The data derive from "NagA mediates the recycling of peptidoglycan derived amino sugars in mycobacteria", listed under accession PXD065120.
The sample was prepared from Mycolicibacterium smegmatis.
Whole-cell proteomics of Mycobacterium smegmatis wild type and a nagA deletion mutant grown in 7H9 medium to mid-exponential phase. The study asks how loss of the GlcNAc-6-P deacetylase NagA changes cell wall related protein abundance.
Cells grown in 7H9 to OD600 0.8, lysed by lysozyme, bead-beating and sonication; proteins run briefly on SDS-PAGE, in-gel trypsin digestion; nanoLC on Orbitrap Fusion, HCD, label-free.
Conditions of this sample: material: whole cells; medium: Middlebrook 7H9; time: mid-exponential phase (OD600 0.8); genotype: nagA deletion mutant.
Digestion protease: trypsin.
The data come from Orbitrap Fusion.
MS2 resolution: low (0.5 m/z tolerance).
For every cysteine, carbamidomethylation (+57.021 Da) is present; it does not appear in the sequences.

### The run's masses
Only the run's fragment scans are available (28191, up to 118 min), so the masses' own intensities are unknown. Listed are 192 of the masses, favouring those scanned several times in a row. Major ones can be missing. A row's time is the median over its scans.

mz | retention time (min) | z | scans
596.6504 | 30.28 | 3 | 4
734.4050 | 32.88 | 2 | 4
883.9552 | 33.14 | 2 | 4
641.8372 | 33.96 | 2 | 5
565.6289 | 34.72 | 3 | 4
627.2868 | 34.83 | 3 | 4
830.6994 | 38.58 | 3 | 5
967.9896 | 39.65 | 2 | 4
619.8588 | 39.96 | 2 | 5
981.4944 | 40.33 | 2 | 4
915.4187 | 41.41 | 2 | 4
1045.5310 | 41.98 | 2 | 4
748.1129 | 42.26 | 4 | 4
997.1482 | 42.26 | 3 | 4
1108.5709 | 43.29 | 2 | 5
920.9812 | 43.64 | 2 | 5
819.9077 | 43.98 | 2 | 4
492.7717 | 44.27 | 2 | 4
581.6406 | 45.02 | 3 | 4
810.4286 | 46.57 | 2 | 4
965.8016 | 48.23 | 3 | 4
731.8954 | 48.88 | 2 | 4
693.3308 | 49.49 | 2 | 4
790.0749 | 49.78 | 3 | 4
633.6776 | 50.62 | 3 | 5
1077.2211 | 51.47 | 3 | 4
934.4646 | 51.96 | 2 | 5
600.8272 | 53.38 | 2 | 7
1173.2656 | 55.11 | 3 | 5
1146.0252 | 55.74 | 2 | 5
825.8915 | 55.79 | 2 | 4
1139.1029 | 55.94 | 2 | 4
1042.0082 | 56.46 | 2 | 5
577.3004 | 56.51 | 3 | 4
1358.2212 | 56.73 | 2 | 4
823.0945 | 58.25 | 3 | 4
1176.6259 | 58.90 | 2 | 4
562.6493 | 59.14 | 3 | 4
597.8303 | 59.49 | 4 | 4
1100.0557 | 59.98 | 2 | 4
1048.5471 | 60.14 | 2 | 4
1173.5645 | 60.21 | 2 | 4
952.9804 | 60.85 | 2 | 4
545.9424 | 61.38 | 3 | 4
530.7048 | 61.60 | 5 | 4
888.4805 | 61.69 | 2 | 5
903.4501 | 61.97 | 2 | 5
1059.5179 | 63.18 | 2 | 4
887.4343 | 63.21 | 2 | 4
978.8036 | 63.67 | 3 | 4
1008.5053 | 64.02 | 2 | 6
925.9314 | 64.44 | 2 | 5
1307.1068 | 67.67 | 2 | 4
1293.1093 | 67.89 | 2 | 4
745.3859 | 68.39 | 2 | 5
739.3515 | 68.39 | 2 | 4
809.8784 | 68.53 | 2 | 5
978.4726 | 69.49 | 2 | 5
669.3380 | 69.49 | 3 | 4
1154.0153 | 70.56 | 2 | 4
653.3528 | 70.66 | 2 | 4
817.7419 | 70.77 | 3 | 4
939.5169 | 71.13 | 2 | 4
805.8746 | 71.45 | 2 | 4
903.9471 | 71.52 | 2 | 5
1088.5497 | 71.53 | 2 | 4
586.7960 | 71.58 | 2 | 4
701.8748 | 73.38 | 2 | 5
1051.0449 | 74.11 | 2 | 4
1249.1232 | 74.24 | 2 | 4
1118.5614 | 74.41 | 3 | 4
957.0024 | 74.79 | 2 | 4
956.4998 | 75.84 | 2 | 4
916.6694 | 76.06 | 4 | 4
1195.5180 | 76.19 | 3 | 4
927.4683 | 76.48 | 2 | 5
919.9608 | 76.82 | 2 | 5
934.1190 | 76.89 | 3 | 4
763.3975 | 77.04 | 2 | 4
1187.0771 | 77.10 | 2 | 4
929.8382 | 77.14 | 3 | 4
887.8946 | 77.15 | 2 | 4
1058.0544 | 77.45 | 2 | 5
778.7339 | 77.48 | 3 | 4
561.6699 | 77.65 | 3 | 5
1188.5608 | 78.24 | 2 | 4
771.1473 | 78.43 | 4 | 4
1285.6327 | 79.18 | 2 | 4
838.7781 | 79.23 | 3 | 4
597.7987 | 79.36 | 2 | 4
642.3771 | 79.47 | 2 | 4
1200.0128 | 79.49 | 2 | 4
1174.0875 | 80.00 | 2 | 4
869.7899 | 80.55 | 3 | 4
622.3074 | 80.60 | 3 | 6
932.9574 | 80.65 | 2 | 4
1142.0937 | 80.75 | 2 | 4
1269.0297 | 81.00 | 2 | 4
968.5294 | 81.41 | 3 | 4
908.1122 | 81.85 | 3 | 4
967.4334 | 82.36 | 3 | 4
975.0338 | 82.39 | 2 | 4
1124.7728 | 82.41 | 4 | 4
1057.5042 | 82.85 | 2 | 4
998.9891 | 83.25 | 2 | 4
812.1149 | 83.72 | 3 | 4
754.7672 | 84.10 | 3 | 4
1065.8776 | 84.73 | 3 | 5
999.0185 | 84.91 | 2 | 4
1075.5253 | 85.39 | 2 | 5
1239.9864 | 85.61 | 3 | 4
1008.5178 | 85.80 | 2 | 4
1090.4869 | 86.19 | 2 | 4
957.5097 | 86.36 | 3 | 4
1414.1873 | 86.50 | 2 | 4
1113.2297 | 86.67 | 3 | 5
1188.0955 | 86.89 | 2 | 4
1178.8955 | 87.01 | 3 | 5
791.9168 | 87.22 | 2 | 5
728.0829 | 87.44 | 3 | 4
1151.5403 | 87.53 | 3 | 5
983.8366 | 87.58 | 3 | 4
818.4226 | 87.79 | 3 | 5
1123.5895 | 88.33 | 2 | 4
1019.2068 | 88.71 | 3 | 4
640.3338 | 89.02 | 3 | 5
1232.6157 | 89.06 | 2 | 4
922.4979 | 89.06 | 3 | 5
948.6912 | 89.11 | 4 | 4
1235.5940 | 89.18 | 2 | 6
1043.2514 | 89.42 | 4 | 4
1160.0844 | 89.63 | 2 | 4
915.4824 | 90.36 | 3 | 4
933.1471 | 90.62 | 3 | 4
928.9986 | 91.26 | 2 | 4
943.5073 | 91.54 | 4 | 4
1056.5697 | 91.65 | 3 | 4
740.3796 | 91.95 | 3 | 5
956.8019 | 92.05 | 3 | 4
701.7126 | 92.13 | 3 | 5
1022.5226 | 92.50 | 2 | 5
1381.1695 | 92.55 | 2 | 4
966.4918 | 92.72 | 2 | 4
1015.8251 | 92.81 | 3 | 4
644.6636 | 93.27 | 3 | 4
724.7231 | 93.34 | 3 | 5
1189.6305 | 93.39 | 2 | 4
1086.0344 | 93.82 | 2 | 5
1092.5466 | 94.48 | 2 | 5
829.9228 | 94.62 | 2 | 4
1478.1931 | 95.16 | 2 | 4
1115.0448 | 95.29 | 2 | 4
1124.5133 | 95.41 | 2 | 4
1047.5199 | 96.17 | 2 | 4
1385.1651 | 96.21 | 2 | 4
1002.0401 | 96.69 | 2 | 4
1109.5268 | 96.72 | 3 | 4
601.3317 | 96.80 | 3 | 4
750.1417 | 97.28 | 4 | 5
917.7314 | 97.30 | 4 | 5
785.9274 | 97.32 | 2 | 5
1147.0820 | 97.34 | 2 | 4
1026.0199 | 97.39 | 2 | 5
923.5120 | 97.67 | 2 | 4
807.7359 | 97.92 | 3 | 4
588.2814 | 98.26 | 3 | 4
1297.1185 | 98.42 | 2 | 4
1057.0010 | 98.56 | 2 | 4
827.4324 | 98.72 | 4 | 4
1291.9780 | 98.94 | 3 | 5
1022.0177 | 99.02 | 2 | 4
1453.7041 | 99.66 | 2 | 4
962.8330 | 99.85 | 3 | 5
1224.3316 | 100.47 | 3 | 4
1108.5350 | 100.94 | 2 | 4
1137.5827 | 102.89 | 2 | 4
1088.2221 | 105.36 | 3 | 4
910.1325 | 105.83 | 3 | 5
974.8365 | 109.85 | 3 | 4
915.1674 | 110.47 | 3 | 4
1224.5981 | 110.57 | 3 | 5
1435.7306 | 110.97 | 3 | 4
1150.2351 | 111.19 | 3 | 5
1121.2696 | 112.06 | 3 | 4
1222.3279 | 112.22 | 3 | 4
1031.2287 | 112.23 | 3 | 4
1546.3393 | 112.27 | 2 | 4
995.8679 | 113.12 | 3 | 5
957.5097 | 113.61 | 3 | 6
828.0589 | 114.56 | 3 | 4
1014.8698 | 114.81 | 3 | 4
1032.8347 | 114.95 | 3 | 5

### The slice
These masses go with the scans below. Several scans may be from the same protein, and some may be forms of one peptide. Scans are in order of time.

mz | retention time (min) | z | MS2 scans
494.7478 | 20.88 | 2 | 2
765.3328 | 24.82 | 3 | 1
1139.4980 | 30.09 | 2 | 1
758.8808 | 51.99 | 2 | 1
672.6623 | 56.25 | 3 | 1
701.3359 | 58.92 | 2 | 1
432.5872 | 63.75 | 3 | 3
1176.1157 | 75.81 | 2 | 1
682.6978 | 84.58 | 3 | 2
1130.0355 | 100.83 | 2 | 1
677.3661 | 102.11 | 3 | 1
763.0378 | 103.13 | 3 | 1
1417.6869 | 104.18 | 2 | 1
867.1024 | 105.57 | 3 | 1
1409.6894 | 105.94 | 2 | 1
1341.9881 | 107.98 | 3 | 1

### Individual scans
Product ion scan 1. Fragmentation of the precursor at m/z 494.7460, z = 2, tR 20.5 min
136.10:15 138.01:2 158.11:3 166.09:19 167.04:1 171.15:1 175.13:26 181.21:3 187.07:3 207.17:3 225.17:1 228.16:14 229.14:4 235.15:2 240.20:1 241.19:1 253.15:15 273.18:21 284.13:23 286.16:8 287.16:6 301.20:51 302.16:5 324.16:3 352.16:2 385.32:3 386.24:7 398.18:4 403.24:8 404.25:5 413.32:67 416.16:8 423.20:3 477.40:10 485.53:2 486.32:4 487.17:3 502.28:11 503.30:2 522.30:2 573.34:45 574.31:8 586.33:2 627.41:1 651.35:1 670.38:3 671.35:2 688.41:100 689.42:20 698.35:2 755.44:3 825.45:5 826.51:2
Suggested sequence: YHDAVVER
Estimated probability: 0.99
From: Fatty acid synthase (MSMEI_4637, I7GCU8)
Peak labels:
y1-17	158.11
y1	175.13
a2	273.18
b2-17	284.13
y2-18	286.16
b2	301.20
y3-18	385.32
y3-17	386.24
b3-18	398.18
y3	403.24
y7^2	413.32
b3	416.16
b4	487.17
y4	502.28
y4+i	503.30
y5	573.34
y5+i	574.31
y6-18	670.38
y6	688.41
y6+i	689.42
y7	825.45
y7+i	826.51

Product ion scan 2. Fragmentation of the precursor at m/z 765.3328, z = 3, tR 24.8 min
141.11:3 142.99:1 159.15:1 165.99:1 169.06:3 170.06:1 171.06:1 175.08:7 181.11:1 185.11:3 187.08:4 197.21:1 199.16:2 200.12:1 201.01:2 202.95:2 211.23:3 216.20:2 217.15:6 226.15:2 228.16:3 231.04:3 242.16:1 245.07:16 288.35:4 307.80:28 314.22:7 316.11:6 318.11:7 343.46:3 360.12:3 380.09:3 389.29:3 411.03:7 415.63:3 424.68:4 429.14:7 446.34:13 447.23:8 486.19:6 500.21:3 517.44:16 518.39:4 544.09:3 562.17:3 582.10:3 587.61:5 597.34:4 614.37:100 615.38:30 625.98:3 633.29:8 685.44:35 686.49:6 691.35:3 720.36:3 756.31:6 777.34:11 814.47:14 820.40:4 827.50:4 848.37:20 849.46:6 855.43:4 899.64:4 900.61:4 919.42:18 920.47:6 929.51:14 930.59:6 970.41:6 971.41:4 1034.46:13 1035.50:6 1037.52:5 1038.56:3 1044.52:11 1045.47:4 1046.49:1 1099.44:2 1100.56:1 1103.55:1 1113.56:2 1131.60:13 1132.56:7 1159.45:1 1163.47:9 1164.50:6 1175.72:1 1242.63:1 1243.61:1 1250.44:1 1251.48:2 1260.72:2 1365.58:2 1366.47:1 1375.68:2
Suggested sequence: AREEM[Oxidation]SGAADESDDEAPAGTIR
Estimated probability: 0.99
From: Fatty acid synthase (MSMEI_4637, I7GCU8)
Peak labels:
y1	175.08
b2-17	211.23
b2	228.16
y2	288.35
y6^2	307.80
y3	389.29
b8^2	424.68
y4	446.34
b4	486.19
y5	517.44
y5+i	518.39
y6-17	597.34
y6	614.37
y6+i	615.38
b12^2	625.98
b5	633.29
y7	685.44
y7+i	686.49
b6	720.36
b7	777.34
y8	814.47
a8	820.40
b8	848.37
b8+i	849.46
b9	919.42
b9+i	920.47
y9	929.51
y9+i	930.59
b10	1034.46
b10+i	1035.50
y10	1044.52
y10+i	1045.47
y11	1131.60
y11+i	1132.56
b11	1163.47
b11+i	1164.50
y12	1260.72
b13	1365.58
b13+i	1366.47

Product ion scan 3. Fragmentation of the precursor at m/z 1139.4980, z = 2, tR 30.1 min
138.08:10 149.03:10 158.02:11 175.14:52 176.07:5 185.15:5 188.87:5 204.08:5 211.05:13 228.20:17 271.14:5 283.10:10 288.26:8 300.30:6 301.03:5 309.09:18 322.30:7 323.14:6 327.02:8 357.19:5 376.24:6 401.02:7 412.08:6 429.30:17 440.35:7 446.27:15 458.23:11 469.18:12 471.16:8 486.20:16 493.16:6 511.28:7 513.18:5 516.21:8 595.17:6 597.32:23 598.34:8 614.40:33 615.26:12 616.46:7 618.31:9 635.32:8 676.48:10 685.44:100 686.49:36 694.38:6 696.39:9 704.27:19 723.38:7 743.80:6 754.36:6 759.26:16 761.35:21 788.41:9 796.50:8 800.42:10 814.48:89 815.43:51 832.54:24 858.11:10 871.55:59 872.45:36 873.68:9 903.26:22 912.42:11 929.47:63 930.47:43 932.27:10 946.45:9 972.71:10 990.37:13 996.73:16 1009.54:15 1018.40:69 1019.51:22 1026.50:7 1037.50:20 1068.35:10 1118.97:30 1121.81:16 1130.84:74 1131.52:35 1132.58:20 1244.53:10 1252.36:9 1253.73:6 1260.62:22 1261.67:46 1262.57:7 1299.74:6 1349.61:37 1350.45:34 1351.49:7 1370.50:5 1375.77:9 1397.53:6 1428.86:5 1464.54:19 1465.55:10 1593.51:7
Compared with scan 2, the neutral mass is about 16.00 Da lighter. Recurring here: that scan's y2, y4, y6, y7, y8, y9, y11 and y12. Shifted by that mass: that scan's b6 to 704.27, b7 to 761.35, b8 to 832.54, b10 to 1018.40, b13 to 1349.61.
Suggested sequence: AREEMSGAADESDDEAPAGTIR
Estimated probability: 0.99
From: Fatty acid synthase (MSMEI_4637, I7GCU8)
Peak labels:
y1	175.14
b2-17	211.05
b2	228.20
y2-17	271.14
y2	288.26
b3	357.19
y4-17	429.30
y4	446.27
a4	458.23
b4-17	469.18
b4	486.20
y6-17	597.32
y6-17+i	598.34
y6	614.40
y6+i	615.26
y7	685.44
y7+i	686.49
b6	704.27
b7	761.35
y8-18	796.50
y8	814.48
y8+i	815.43
b8	832.54
y9-17	912.42
y9	929.47
y9+i	930.47
a10	990.37
b10	1018.40
b10+i	1019.51
y10-18	1026.50
prec-18^2	1130.84
y11	1131.52
y11+i	1132.58
y12	1260.62
b13	1349.61
b13+i	1350.45
y13	1375.77
b14	1464.54
b14+i	1465.55
b15	1593.51

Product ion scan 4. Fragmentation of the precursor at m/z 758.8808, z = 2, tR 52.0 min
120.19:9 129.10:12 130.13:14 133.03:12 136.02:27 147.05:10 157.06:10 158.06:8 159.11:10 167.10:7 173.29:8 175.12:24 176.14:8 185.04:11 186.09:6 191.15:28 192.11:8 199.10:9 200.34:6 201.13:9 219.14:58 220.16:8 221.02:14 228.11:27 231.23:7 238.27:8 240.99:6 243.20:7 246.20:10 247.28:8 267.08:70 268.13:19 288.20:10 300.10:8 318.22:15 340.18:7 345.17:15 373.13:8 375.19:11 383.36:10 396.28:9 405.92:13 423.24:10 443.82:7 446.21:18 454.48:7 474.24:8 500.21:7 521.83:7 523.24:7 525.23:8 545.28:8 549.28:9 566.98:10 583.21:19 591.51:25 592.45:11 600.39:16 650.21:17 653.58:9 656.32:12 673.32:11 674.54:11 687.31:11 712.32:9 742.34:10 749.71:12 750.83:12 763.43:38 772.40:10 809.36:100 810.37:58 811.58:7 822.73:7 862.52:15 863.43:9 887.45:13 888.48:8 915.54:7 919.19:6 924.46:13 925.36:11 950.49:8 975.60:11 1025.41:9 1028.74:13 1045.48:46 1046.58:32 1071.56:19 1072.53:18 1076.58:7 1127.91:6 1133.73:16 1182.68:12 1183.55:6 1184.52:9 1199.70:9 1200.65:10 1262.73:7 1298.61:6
Suggested sequence: AFVQFDPEHTVAR
Estimated probability: 0.99
From: Fatty acid synthase (MSMEI_4637, I7GCU8)
Peak labels:
imm F	120.19
y1-18	157.06
y1	175.12
a2	191.15
b2-18	201.13
b2	219.14
y2-18	228.11
y2	246.20
b3-18	300.10
b3	318.22
y3	345.17
b4 or y4	446.21
y5	583.21
y10^2	600.39
y6	712.32
y7	809.36
y7+i	810.37
y8	924.46
y9 or b9	1071.56
y10	1199.70
y11	1298.61

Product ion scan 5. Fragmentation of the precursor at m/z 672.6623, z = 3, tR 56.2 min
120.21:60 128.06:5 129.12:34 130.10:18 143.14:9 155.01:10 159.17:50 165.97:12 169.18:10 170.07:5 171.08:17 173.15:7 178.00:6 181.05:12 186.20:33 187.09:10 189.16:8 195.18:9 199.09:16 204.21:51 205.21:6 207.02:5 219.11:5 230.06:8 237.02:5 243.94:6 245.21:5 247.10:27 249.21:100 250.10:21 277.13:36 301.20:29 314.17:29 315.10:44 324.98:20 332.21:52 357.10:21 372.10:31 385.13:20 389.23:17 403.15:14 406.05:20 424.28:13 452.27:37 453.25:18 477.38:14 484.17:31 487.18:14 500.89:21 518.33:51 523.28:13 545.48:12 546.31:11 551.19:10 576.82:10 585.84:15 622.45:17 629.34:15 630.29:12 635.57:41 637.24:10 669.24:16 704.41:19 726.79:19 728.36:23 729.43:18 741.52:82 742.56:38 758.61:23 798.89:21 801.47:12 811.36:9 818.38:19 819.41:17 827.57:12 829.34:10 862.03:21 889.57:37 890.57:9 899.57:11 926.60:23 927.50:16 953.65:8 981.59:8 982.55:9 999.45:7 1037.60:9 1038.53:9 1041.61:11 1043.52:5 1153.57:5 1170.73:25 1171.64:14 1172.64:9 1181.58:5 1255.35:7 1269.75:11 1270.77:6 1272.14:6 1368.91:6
Suggested sequence: FEGTGHVVATQANWWQGK
Estimated probability: 0.99
From: Fatty acid synthase (MSMEI_4637, I7GCU8)
Peak labels:
imm F	120.21
y1-18	129.12
imm W	159.17
y2-18	186.20
y2	204.21
a2	249.21
b2	277.13
y3-18	314.17
y3	332.21
y4	518.33
b6	629.34
y5	704.41
b7	728.36
y6	818.38
b8	827.57
y7	889.57
y7+i	890.57
b12-17	1181.58

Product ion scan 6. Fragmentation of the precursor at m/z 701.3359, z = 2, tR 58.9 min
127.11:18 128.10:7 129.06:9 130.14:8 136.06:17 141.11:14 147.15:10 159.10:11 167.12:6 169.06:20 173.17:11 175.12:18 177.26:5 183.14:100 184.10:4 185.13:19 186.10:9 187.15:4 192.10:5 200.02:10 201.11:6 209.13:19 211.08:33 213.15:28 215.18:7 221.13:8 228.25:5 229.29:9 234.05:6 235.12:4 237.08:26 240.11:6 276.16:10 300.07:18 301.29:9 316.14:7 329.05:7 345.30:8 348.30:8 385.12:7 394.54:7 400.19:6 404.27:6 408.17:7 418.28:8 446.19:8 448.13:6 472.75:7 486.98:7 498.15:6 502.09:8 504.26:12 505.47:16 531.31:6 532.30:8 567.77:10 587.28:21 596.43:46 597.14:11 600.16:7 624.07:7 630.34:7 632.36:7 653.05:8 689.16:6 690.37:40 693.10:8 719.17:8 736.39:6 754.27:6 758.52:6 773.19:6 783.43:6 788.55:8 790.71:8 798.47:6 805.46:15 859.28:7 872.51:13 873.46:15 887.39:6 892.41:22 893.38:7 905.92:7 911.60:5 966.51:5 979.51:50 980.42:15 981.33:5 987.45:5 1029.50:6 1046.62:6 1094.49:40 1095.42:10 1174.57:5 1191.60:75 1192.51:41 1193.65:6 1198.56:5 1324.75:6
Suggested sequence: PLPDSSDWEVTR
Estimated probability: 0.99
From: Fatty acid synthase (MSMEI_4637, I7GCU8)
Peak labels:
imm W	159.10
y1	175.12
a2	183.14
b2	211.08
y2	276.16
y4	504.26
y10-18^2	587.28
y10^2	596.43
y5	690.37
y6	805.46
y7	892.41
y7+i	893.38
y8	979.51
y8+i	980.42
y9	1094.49
y9+i	1095.42
y10-17	1174.57
y10	1191.60
y10+i	1192.51

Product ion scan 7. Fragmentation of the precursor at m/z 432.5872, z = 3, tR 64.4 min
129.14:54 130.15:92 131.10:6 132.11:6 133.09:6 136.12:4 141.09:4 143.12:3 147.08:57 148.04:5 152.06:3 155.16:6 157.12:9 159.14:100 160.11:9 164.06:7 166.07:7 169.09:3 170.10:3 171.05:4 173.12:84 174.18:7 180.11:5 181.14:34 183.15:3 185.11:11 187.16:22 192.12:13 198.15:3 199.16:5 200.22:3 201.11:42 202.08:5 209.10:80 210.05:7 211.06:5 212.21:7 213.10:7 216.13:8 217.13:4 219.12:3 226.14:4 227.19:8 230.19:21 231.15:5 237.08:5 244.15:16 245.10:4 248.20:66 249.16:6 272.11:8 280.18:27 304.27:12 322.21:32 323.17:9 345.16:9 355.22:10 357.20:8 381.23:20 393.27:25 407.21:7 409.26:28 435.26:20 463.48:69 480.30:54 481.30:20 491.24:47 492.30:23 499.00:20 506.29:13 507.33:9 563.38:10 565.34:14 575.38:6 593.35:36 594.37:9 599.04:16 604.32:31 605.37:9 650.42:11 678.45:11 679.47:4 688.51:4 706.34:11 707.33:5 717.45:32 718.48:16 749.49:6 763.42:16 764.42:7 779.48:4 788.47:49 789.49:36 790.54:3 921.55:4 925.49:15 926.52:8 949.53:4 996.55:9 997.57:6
Suggested sequence: VSLAHALIGWTK
Estimated probability: 0.99
From: Fatty acid synthase (MSMEI_4637, I7GCU8)
Peak labels:
y1-18	129.14
y1	147.08
imm W	159.14
b2-18	169.09
b2	187.16
y2-18	230.19
y2	248.20
a3	272.11
y8^2	463.48
y4	491.24
y9^2	499.00
b11^2	575.38
y11^2	599.04
y5	604.32
y5+i	605.37
y6	717.45
y6+i	718.48
y7	788.47
y8	925.49
y8+i	926.52
y9	996.55
y9+i	997.57

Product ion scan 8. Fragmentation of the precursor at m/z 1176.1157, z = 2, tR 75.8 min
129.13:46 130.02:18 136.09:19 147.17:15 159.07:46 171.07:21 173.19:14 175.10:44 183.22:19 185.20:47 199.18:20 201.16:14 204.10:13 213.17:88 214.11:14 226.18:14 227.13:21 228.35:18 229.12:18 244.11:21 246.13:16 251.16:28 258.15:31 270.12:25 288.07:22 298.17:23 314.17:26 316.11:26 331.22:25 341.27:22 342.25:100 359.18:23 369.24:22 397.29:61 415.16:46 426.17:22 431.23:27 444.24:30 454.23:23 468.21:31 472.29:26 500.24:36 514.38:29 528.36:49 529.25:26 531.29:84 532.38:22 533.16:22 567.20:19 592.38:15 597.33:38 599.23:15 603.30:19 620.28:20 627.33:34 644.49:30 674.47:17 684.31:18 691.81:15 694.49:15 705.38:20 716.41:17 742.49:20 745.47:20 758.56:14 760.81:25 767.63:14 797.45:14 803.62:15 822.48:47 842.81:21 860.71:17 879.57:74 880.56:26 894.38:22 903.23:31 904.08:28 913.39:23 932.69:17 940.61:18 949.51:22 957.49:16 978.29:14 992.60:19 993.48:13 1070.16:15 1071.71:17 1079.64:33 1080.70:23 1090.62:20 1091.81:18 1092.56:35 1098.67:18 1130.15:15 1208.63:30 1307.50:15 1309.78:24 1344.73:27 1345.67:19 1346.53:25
Suggested sequence: LVEWVGTEQTESLGPQSIHLK
Estimated probability: 0.99
From: Fatty acid synthase (MSMEI_4637, I7GCU8)
Peak labels:
y1-18	129.13
y1	147.17
imm W	159.07
a2	185.20
b2	213.17
a3	314.17
b3	342.25
y3	397.29
b4	528.36
y5	597.33
b5	627.33
b6	684.31
y7	822.48
y8	879.57
y8+i	880.56
y9	992.60
y9+i	993.48
y19^2	1070.16
y10	1079.64
y10+i	1080.70
y11	1208.63
y12	1309.78

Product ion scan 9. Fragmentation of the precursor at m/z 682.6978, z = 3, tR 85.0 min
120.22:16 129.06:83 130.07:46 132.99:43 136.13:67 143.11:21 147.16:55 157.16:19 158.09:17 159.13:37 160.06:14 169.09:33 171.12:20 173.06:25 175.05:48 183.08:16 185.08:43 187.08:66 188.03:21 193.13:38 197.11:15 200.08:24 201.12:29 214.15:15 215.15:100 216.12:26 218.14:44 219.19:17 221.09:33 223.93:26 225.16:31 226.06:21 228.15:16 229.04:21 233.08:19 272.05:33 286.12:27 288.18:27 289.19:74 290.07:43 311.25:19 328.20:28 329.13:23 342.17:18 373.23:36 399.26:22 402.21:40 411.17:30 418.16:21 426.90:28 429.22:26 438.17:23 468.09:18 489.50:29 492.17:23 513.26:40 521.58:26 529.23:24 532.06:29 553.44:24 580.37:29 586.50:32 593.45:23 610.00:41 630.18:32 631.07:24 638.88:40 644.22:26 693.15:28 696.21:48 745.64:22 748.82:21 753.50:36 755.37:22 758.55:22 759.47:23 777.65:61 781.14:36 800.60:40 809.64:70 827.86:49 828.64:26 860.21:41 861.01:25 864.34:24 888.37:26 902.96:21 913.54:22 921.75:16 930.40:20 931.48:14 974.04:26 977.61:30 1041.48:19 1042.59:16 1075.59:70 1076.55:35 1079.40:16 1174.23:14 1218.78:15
Suggested sequence: VDLTGGLGDIKIDM[Oxidation]AELAAK
Estimated probability: 0.99
From: Fatty acid synthase (MSMEI_4637, I7GCU8)
Peak labels:
y1-18	129.06
y1	147.16
a2	187.08
b2-18	197.11
y2-17	201.12
b2	215.15
y2	218.14
y3	289.19
b3	328.20
y4	402.21
b4	429.22
y9^2	489.50
y10^2	553.44
y11^2	610.00
y13^2	696.21
b15^2	758.55
y15^2	781.14
y16^2	809.64
y17^2	860.21
y8	864.34
y19^2	974.04
y9	977.61
y11	1218.78

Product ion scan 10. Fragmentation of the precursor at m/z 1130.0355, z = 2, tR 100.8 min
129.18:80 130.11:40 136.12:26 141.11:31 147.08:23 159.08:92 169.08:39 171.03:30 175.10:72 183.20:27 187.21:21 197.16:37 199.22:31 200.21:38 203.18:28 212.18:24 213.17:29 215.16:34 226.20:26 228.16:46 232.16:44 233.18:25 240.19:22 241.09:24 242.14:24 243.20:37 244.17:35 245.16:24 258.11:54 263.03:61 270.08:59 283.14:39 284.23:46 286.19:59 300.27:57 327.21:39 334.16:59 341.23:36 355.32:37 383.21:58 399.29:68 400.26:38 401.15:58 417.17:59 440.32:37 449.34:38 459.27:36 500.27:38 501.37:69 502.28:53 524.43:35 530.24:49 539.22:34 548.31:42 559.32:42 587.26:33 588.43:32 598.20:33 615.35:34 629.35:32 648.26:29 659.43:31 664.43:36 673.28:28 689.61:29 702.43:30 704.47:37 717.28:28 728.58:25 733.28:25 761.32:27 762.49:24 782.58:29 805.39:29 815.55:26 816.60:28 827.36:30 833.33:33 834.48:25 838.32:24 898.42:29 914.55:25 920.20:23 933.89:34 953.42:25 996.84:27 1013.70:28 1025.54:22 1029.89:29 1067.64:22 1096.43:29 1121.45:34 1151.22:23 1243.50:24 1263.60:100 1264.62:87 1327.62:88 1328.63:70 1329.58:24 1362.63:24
Suggested sequence: FDATLWVVPANM[Oxidation]ASYSDIDK
Estimated probability: 0.90
From: Fatty acid synthase (MSMEI_4637, I7GCU8)
Peak labels:
y1-18	129.18
imm Y	136.12
y1	147.08
imm W	159.08
b2	263.03
b3	334.16
b4-18	417.17
b5-18	530.24
b5	548.31
y12^2	664.43
a7	805.39
b7-18	815.55
y7	827.36
b7	833.33
y8	898.42
b8-18	914.55
prec-18^2	1121.45
y12	1327.62
y12+i	1328.63

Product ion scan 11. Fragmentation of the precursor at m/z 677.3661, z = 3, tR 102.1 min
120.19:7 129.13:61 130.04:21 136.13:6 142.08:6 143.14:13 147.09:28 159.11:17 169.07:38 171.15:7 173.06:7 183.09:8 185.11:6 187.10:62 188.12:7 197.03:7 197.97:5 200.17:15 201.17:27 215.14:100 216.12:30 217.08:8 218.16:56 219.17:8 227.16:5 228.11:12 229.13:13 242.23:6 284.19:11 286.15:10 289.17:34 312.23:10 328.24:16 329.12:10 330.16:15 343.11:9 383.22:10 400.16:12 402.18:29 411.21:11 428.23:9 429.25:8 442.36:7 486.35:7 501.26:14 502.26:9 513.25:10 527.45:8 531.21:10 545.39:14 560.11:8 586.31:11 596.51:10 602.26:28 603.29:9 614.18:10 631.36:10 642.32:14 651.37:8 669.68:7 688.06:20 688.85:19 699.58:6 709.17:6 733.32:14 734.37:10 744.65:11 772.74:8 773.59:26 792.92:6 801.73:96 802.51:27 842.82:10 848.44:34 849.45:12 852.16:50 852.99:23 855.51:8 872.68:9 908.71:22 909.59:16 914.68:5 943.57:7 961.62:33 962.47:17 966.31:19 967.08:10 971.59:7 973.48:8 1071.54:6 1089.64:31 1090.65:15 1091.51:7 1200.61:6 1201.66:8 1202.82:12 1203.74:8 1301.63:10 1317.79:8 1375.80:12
Against scan 9, the neutral mass is about 16.00 Da lighter. The peaks in common include that scan's b2, b3, b4, y1, y2, y3 and y4. Shifted by that mass, divided by the ion's charge: scan 9's y8 to 848.44, y9 to 961.62, y10^2 to 545.39, y11 to 1202.82, y13^2 to 688.06.
Suggested sequence: VDLTGGLGDIKIDMAELAAK
Estimated probability: 0.99
From: Fatty acid synthase (MSMEI_4637, I7GCU8)
Peak labels:
y1-18	129.13
y1	147.09
a2	187.10
b2-18	197.03
y2-18	200.17
y2-17	201.17
b2	215.14
y2	218.16
y3	289.17
b3	328.24
y4	402.18
b4-18	411.21
b4	429.25
b5	486.35
y5	531.21
y10^2	545.39
y6	602.26
y6+i	603.29
y13^2	688.06
y7	733.32
y14^2	744.65
y16^2	801.73
y8	848.44
y8+i	849.45
y17^2	852.16
y18^2	908.71
y9-18	943.57
y9	961.62
y9+i	962.47
y19^2	966.31
y10-18	1071.54
y10	1089.64
y10+i	1090.65
y11	1202.82
y11+i	1203.74
y12	1317.79

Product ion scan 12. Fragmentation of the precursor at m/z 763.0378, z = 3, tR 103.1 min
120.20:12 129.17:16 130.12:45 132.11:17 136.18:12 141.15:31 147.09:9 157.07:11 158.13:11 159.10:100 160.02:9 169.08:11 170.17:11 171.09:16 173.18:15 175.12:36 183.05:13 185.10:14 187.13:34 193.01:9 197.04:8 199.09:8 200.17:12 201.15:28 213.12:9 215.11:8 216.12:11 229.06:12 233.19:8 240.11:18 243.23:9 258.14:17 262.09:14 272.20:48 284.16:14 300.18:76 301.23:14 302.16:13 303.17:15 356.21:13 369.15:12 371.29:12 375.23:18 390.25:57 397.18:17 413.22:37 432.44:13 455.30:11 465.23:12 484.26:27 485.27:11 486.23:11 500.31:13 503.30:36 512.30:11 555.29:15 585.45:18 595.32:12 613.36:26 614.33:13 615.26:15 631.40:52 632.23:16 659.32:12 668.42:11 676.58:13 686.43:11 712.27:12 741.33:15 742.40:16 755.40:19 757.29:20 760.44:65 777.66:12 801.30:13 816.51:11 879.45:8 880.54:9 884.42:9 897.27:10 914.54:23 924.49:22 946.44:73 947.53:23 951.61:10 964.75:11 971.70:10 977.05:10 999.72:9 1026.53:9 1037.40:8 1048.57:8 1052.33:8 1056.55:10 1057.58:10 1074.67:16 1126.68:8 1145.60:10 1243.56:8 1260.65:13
Suggested sequence: LWLAEEGDIDAQWEQLSQR
Estimated probability: 0.99
From: Fatty acid synthase (MSMEI_4637, I7GCU8)
Peak labels:
y1-18	157.07
y1-17	158.13
imm W	159.10
y1	175.12
a2	272.20
b2	300.18
y2	303.17
y3	390.25
b3	413.22
b4	484.26
y4	503.30
b5-18	595.32
b5	613.36
y5	631.40
y5+i	632.23
b6	742.40
prec-18^3	757.29
y6	760.44
y7	946.44
y7+i	947.53
y8-18	1056.55
y8	1074.67
y9	1145.60
y10-17	1243.56
y10	1260.65

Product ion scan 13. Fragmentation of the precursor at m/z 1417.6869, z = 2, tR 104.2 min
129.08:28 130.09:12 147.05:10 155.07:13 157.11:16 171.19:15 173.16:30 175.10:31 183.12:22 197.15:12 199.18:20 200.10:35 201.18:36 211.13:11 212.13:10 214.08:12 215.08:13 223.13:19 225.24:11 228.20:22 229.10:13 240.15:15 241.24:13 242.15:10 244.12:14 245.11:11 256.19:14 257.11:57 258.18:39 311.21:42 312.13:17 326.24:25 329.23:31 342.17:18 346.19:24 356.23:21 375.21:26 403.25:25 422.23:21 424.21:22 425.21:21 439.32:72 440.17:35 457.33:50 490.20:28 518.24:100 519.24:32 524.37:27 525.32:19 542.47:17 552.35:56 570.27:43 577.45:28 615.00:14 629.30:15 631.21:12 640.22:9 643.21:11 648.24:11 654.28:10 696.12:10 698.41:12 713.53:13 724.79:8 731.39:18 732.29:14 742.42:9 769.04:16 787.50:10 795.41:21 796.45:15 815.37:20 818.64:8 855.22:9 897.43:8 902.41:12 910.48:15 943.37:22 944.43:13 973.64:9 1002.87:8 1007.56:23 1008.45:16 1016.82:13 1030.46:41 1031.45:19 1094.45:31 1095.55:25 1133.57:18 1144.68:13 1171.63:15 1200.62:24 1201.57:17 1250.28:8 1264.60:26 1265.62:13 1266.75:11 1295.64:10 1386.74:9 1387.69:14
Suggested sequence: TVGAQIPTGFDPTVWGISPDM[Oxidation]ASSIDR
Estimated probability: 0.99
From: Fatty acid synthase (MSMEI_4637, I7GCU8)
Peak labels:
y1-18	157.11
a2	173.16
y1	175.10
b2-18	183.12
b2	201.18
b3-18	240.15
b4-18	311.21
b4	329.23
y3	403.25
b5-18	439.32
b5	457.33
y4	490.20
b6-18	552.35
b6	570.27
y5	577.45
y6	648.24
y7	795.41
y8	910.48
y9	1007.56
y9+i	1008.45
y10	1094.45
y10+i	1095.55
y12	1264.60
y12+i	1265.62

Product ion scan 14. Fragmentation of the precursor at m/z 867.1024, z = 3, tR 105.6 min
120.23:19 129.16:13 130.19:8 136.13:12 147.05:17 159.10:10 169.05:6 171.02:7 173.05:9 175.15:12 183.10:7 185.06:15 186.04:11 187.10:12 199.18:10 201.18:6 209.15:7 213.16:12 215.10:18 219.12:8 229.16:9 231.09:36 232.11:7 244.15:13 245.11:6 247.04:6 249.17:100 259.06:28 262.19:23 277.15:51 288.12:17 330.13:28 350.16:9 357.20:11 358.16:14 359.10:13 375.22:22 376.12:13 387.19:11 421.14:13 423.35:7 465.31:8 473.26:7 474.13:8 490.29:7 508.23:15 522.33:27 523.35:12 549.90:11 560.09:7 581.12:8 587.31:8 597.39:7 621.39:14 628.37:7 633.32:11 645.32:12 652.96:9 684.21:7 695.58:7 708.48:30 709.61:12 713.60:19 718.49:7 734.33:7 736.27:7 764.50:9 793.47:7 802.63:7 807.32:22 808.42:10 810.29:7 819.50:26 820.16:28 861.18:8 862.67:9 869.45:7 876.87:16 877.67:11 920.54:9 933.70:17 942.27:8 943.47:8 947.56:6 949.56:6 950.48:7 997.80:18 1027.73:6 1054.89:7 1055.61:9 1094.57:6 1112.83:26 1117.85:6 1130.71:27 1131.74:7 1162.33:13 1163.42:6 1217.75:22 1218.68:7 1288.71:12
Suggested sequence: EFVDDGAIDPDHASPLLVSVFLDK
Estimated probability: 0.99
From: Fatty acid synthase (MSMEI_4637, I7GCU8)
Peak labels:
imm F	120.23
y1-18	129.16
y1	147.05
y2-18	244.15
a2	249.17
y2	262.19
b2	277.15
y3-18	357.20
b3-18 or y3-17	358.16
y3	375.22
b4-18	473.26
y4	522.33
y4+i	523.35
y5	621.39
b6-18 or y12^2	645.32
y6	708.48
y6+i	709.61
y13^2	713.60
b7	734.33
y15^2	819.50
y16^2	876.87
y8	920.54
y17^2	933.70
y19^2	997.80
y10	1130.71
y10+i	1131.74
y22^2	1162.33
y11	1217.75
y11+i	1218.68
y12	1288.71

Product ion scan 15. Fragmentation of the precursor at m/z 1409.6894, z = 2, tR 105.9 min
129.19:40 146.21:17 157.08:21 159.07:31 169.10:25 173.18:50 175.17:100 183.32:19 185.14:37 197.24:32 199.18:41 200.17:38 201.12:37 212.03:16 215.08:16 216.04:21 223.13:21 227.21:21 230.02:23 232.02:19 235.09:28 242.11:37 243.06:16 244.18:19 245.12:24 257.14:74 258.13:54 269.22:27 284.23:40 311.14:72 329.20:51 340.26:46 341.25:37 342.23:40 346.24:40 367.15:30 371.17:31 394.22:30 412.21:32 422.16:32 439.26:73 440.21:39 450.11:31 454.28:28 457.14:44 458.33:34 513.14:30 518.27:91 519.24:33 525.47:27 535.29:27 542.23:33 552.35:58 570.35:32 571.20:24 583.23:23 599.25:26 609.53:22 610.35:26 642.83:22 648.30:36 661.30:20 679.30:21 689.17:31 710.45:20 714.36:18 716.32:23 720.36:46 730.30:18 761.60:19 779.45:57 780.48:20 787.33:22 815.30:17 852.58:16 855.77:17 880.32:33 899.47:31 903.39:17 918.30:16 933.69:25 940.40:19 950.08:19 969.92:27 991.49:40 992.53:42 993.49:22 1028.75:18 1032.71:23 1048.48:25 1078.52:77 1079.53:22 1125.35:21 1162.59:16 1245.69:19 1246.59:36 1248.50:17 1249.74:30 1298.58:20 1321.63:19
Compared with scan 13, the neutral mass is about 15.99 Da lighter. The peaks in common include scan 13's b4, b5, b6, y1 and y6. Moved by the same mass: scan 13's y7 to 779.45, y9 to 991.49, y10 to 1078.52, y12 to 1248.50.
Suggested sequence: TVGAQIPTGFDPTVWGISPDMASSIDR
Estimated probability: 0.90
From: Fatty acid synthase (MSMEI_4637, I7GCU8)
Peak labels:
y1-18	157.08
imm W	159.07
a2	173.18
y1	175.17
b4	329.20
b5-18	439.26
b5	457.14
b6-18	552.35
b6	570.35
y6	648.30
y7	779.45
y7+i	780.48
y9	991.49
y10	1078.52
y10+i	1079.53
y21^2	1125.35
y23^2	1245.69
y12	1248.50

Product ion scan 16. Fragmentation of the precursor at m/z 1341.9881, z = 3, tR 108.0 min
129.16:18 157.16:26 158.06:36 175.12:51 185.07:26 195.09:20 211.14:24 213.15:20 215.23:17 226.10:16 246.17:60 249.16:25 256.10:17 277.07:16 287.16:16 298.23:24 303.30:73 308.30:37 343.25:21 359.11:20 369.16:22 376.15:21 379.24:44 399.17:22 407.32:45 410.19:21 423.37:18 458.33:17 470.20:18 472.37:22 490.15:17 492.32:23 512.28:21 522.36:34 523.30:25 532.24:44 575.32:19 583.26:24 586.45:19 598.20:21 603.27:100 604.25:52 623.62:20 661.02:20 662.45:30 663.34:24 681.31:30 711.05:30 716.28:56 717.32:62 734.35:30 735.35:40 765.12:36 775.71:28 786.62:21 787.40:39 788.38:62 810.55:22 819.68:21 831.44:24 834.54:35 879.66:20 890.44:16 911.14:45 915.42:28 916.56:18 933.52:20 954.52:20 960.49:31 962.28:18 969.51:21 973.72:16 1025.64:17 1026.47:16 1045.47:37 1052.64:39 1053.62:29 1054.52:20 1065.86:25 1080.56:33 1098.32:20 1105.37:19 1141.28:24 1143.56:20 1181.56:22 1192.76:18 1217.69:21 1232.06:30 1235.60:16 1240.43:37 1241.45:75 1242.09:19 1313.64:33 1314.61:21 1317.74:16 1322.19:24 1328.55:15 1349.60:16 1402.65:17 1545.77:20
Suggested sequence: EFVDDGAIDPDHASPLLVSVFLDKDFTFVVSSEADAR
Estimated probability: 0.90
From: Fatty acid synthase (MSMEI_4637, I7GCU8)
Peak labels:
y1-18	157.16
y1-17	158.06
y1	175.12
y2	246.17
a2	249.16
b2	277.07
b3	376.15
b7-18	716.28
b7	734.35
y7	735.35
y14^2	786.62
y8	834.54
y9	933.52
b9	962.28
y10	1080.56
y11	1181.56
y24^2	1322.19
y12	1328.55

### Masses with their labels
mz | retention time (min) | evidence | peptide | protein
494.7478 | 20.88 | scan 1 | YHDAVVER | Fatty acid synthase (I7GCU8)
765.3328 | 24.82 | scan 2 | AREEM[Oxidation]SGAADESDDEAPAGTIR | Fatty acid synthase (I7GCU8)
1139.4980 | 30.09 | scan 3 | AREEMSGAADESDDEAPAGTIR | Fatty acid synthase (I7GCU8)
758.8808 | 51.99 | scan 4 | AFVQFDPEHTVAR | Fatty acid synthase (I7GCU8)
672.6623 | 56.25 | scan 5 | FEGTGHVVATQANWWQGK | Fatty acid synthase (I7GCU8)
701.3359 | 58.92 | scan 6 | PLPDSSDWEVTR | Fatty acid synthase (I7GCU8)
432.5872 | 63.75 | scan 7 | VSLAHALIGWTK | Fatty acid synthase (I7GCU8)
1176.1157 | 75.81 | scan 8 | LVEWVGTEQTESLGPQSIHLK | Fatty acid synthase (I7GCU8)
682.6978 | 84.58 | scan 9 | VDLTGGLGDIKIDM[Oxidation]AELAAK | Fatty acid synthase (I7GCU8)
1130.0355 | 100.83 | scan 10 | FDATLWVVPANM[Oxidation]ASYSDIDK | Fatty acid synthase (I7GCU8)
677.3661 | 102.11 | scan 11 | VDLTGGLGDIKIDMAELAAK | Fatty acid synthase (I7GCU8)
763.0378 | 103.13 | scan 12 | LWLAEEGDIDAQWEQLSQR | Fatty acid synthase (I7GCU8)
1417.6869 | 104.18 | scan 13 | TVGAQIPTGFDPTVWGISPDM[Oxidation]ASSIDR | Fatty acid synthase (I7GCU8)
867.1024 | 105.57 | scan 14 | EFVDDGAIDPDHASPLLVSVFLDK | Fatty acid synthase (I7GCU8)
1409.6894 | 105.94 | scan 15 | TVGAQIPTGFDPTVWGISPDMASSIDR | Fatty acid synthase (I7GCU8)
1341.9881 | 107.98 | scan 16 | EFVDDGAIDPDHASPLLVSVFLDKDFTFVVSSEADAR | Fatty acid synthase (I7GCU8)

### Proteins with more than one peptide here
- Scans 1, 2, 3, 4, 5, 6, 7, 8, 9, 10, 11, 12, 13, 14, 15 and 16: 13 peptides of Fatty acid synthase (MSMEI_4637, I7GCU8). These scans cover residues 2070-2106, 2189-2229, 2330-2341, 2392-2433, 2530-2537, 2542-2603 and 2620-2646 of its 3089 residues.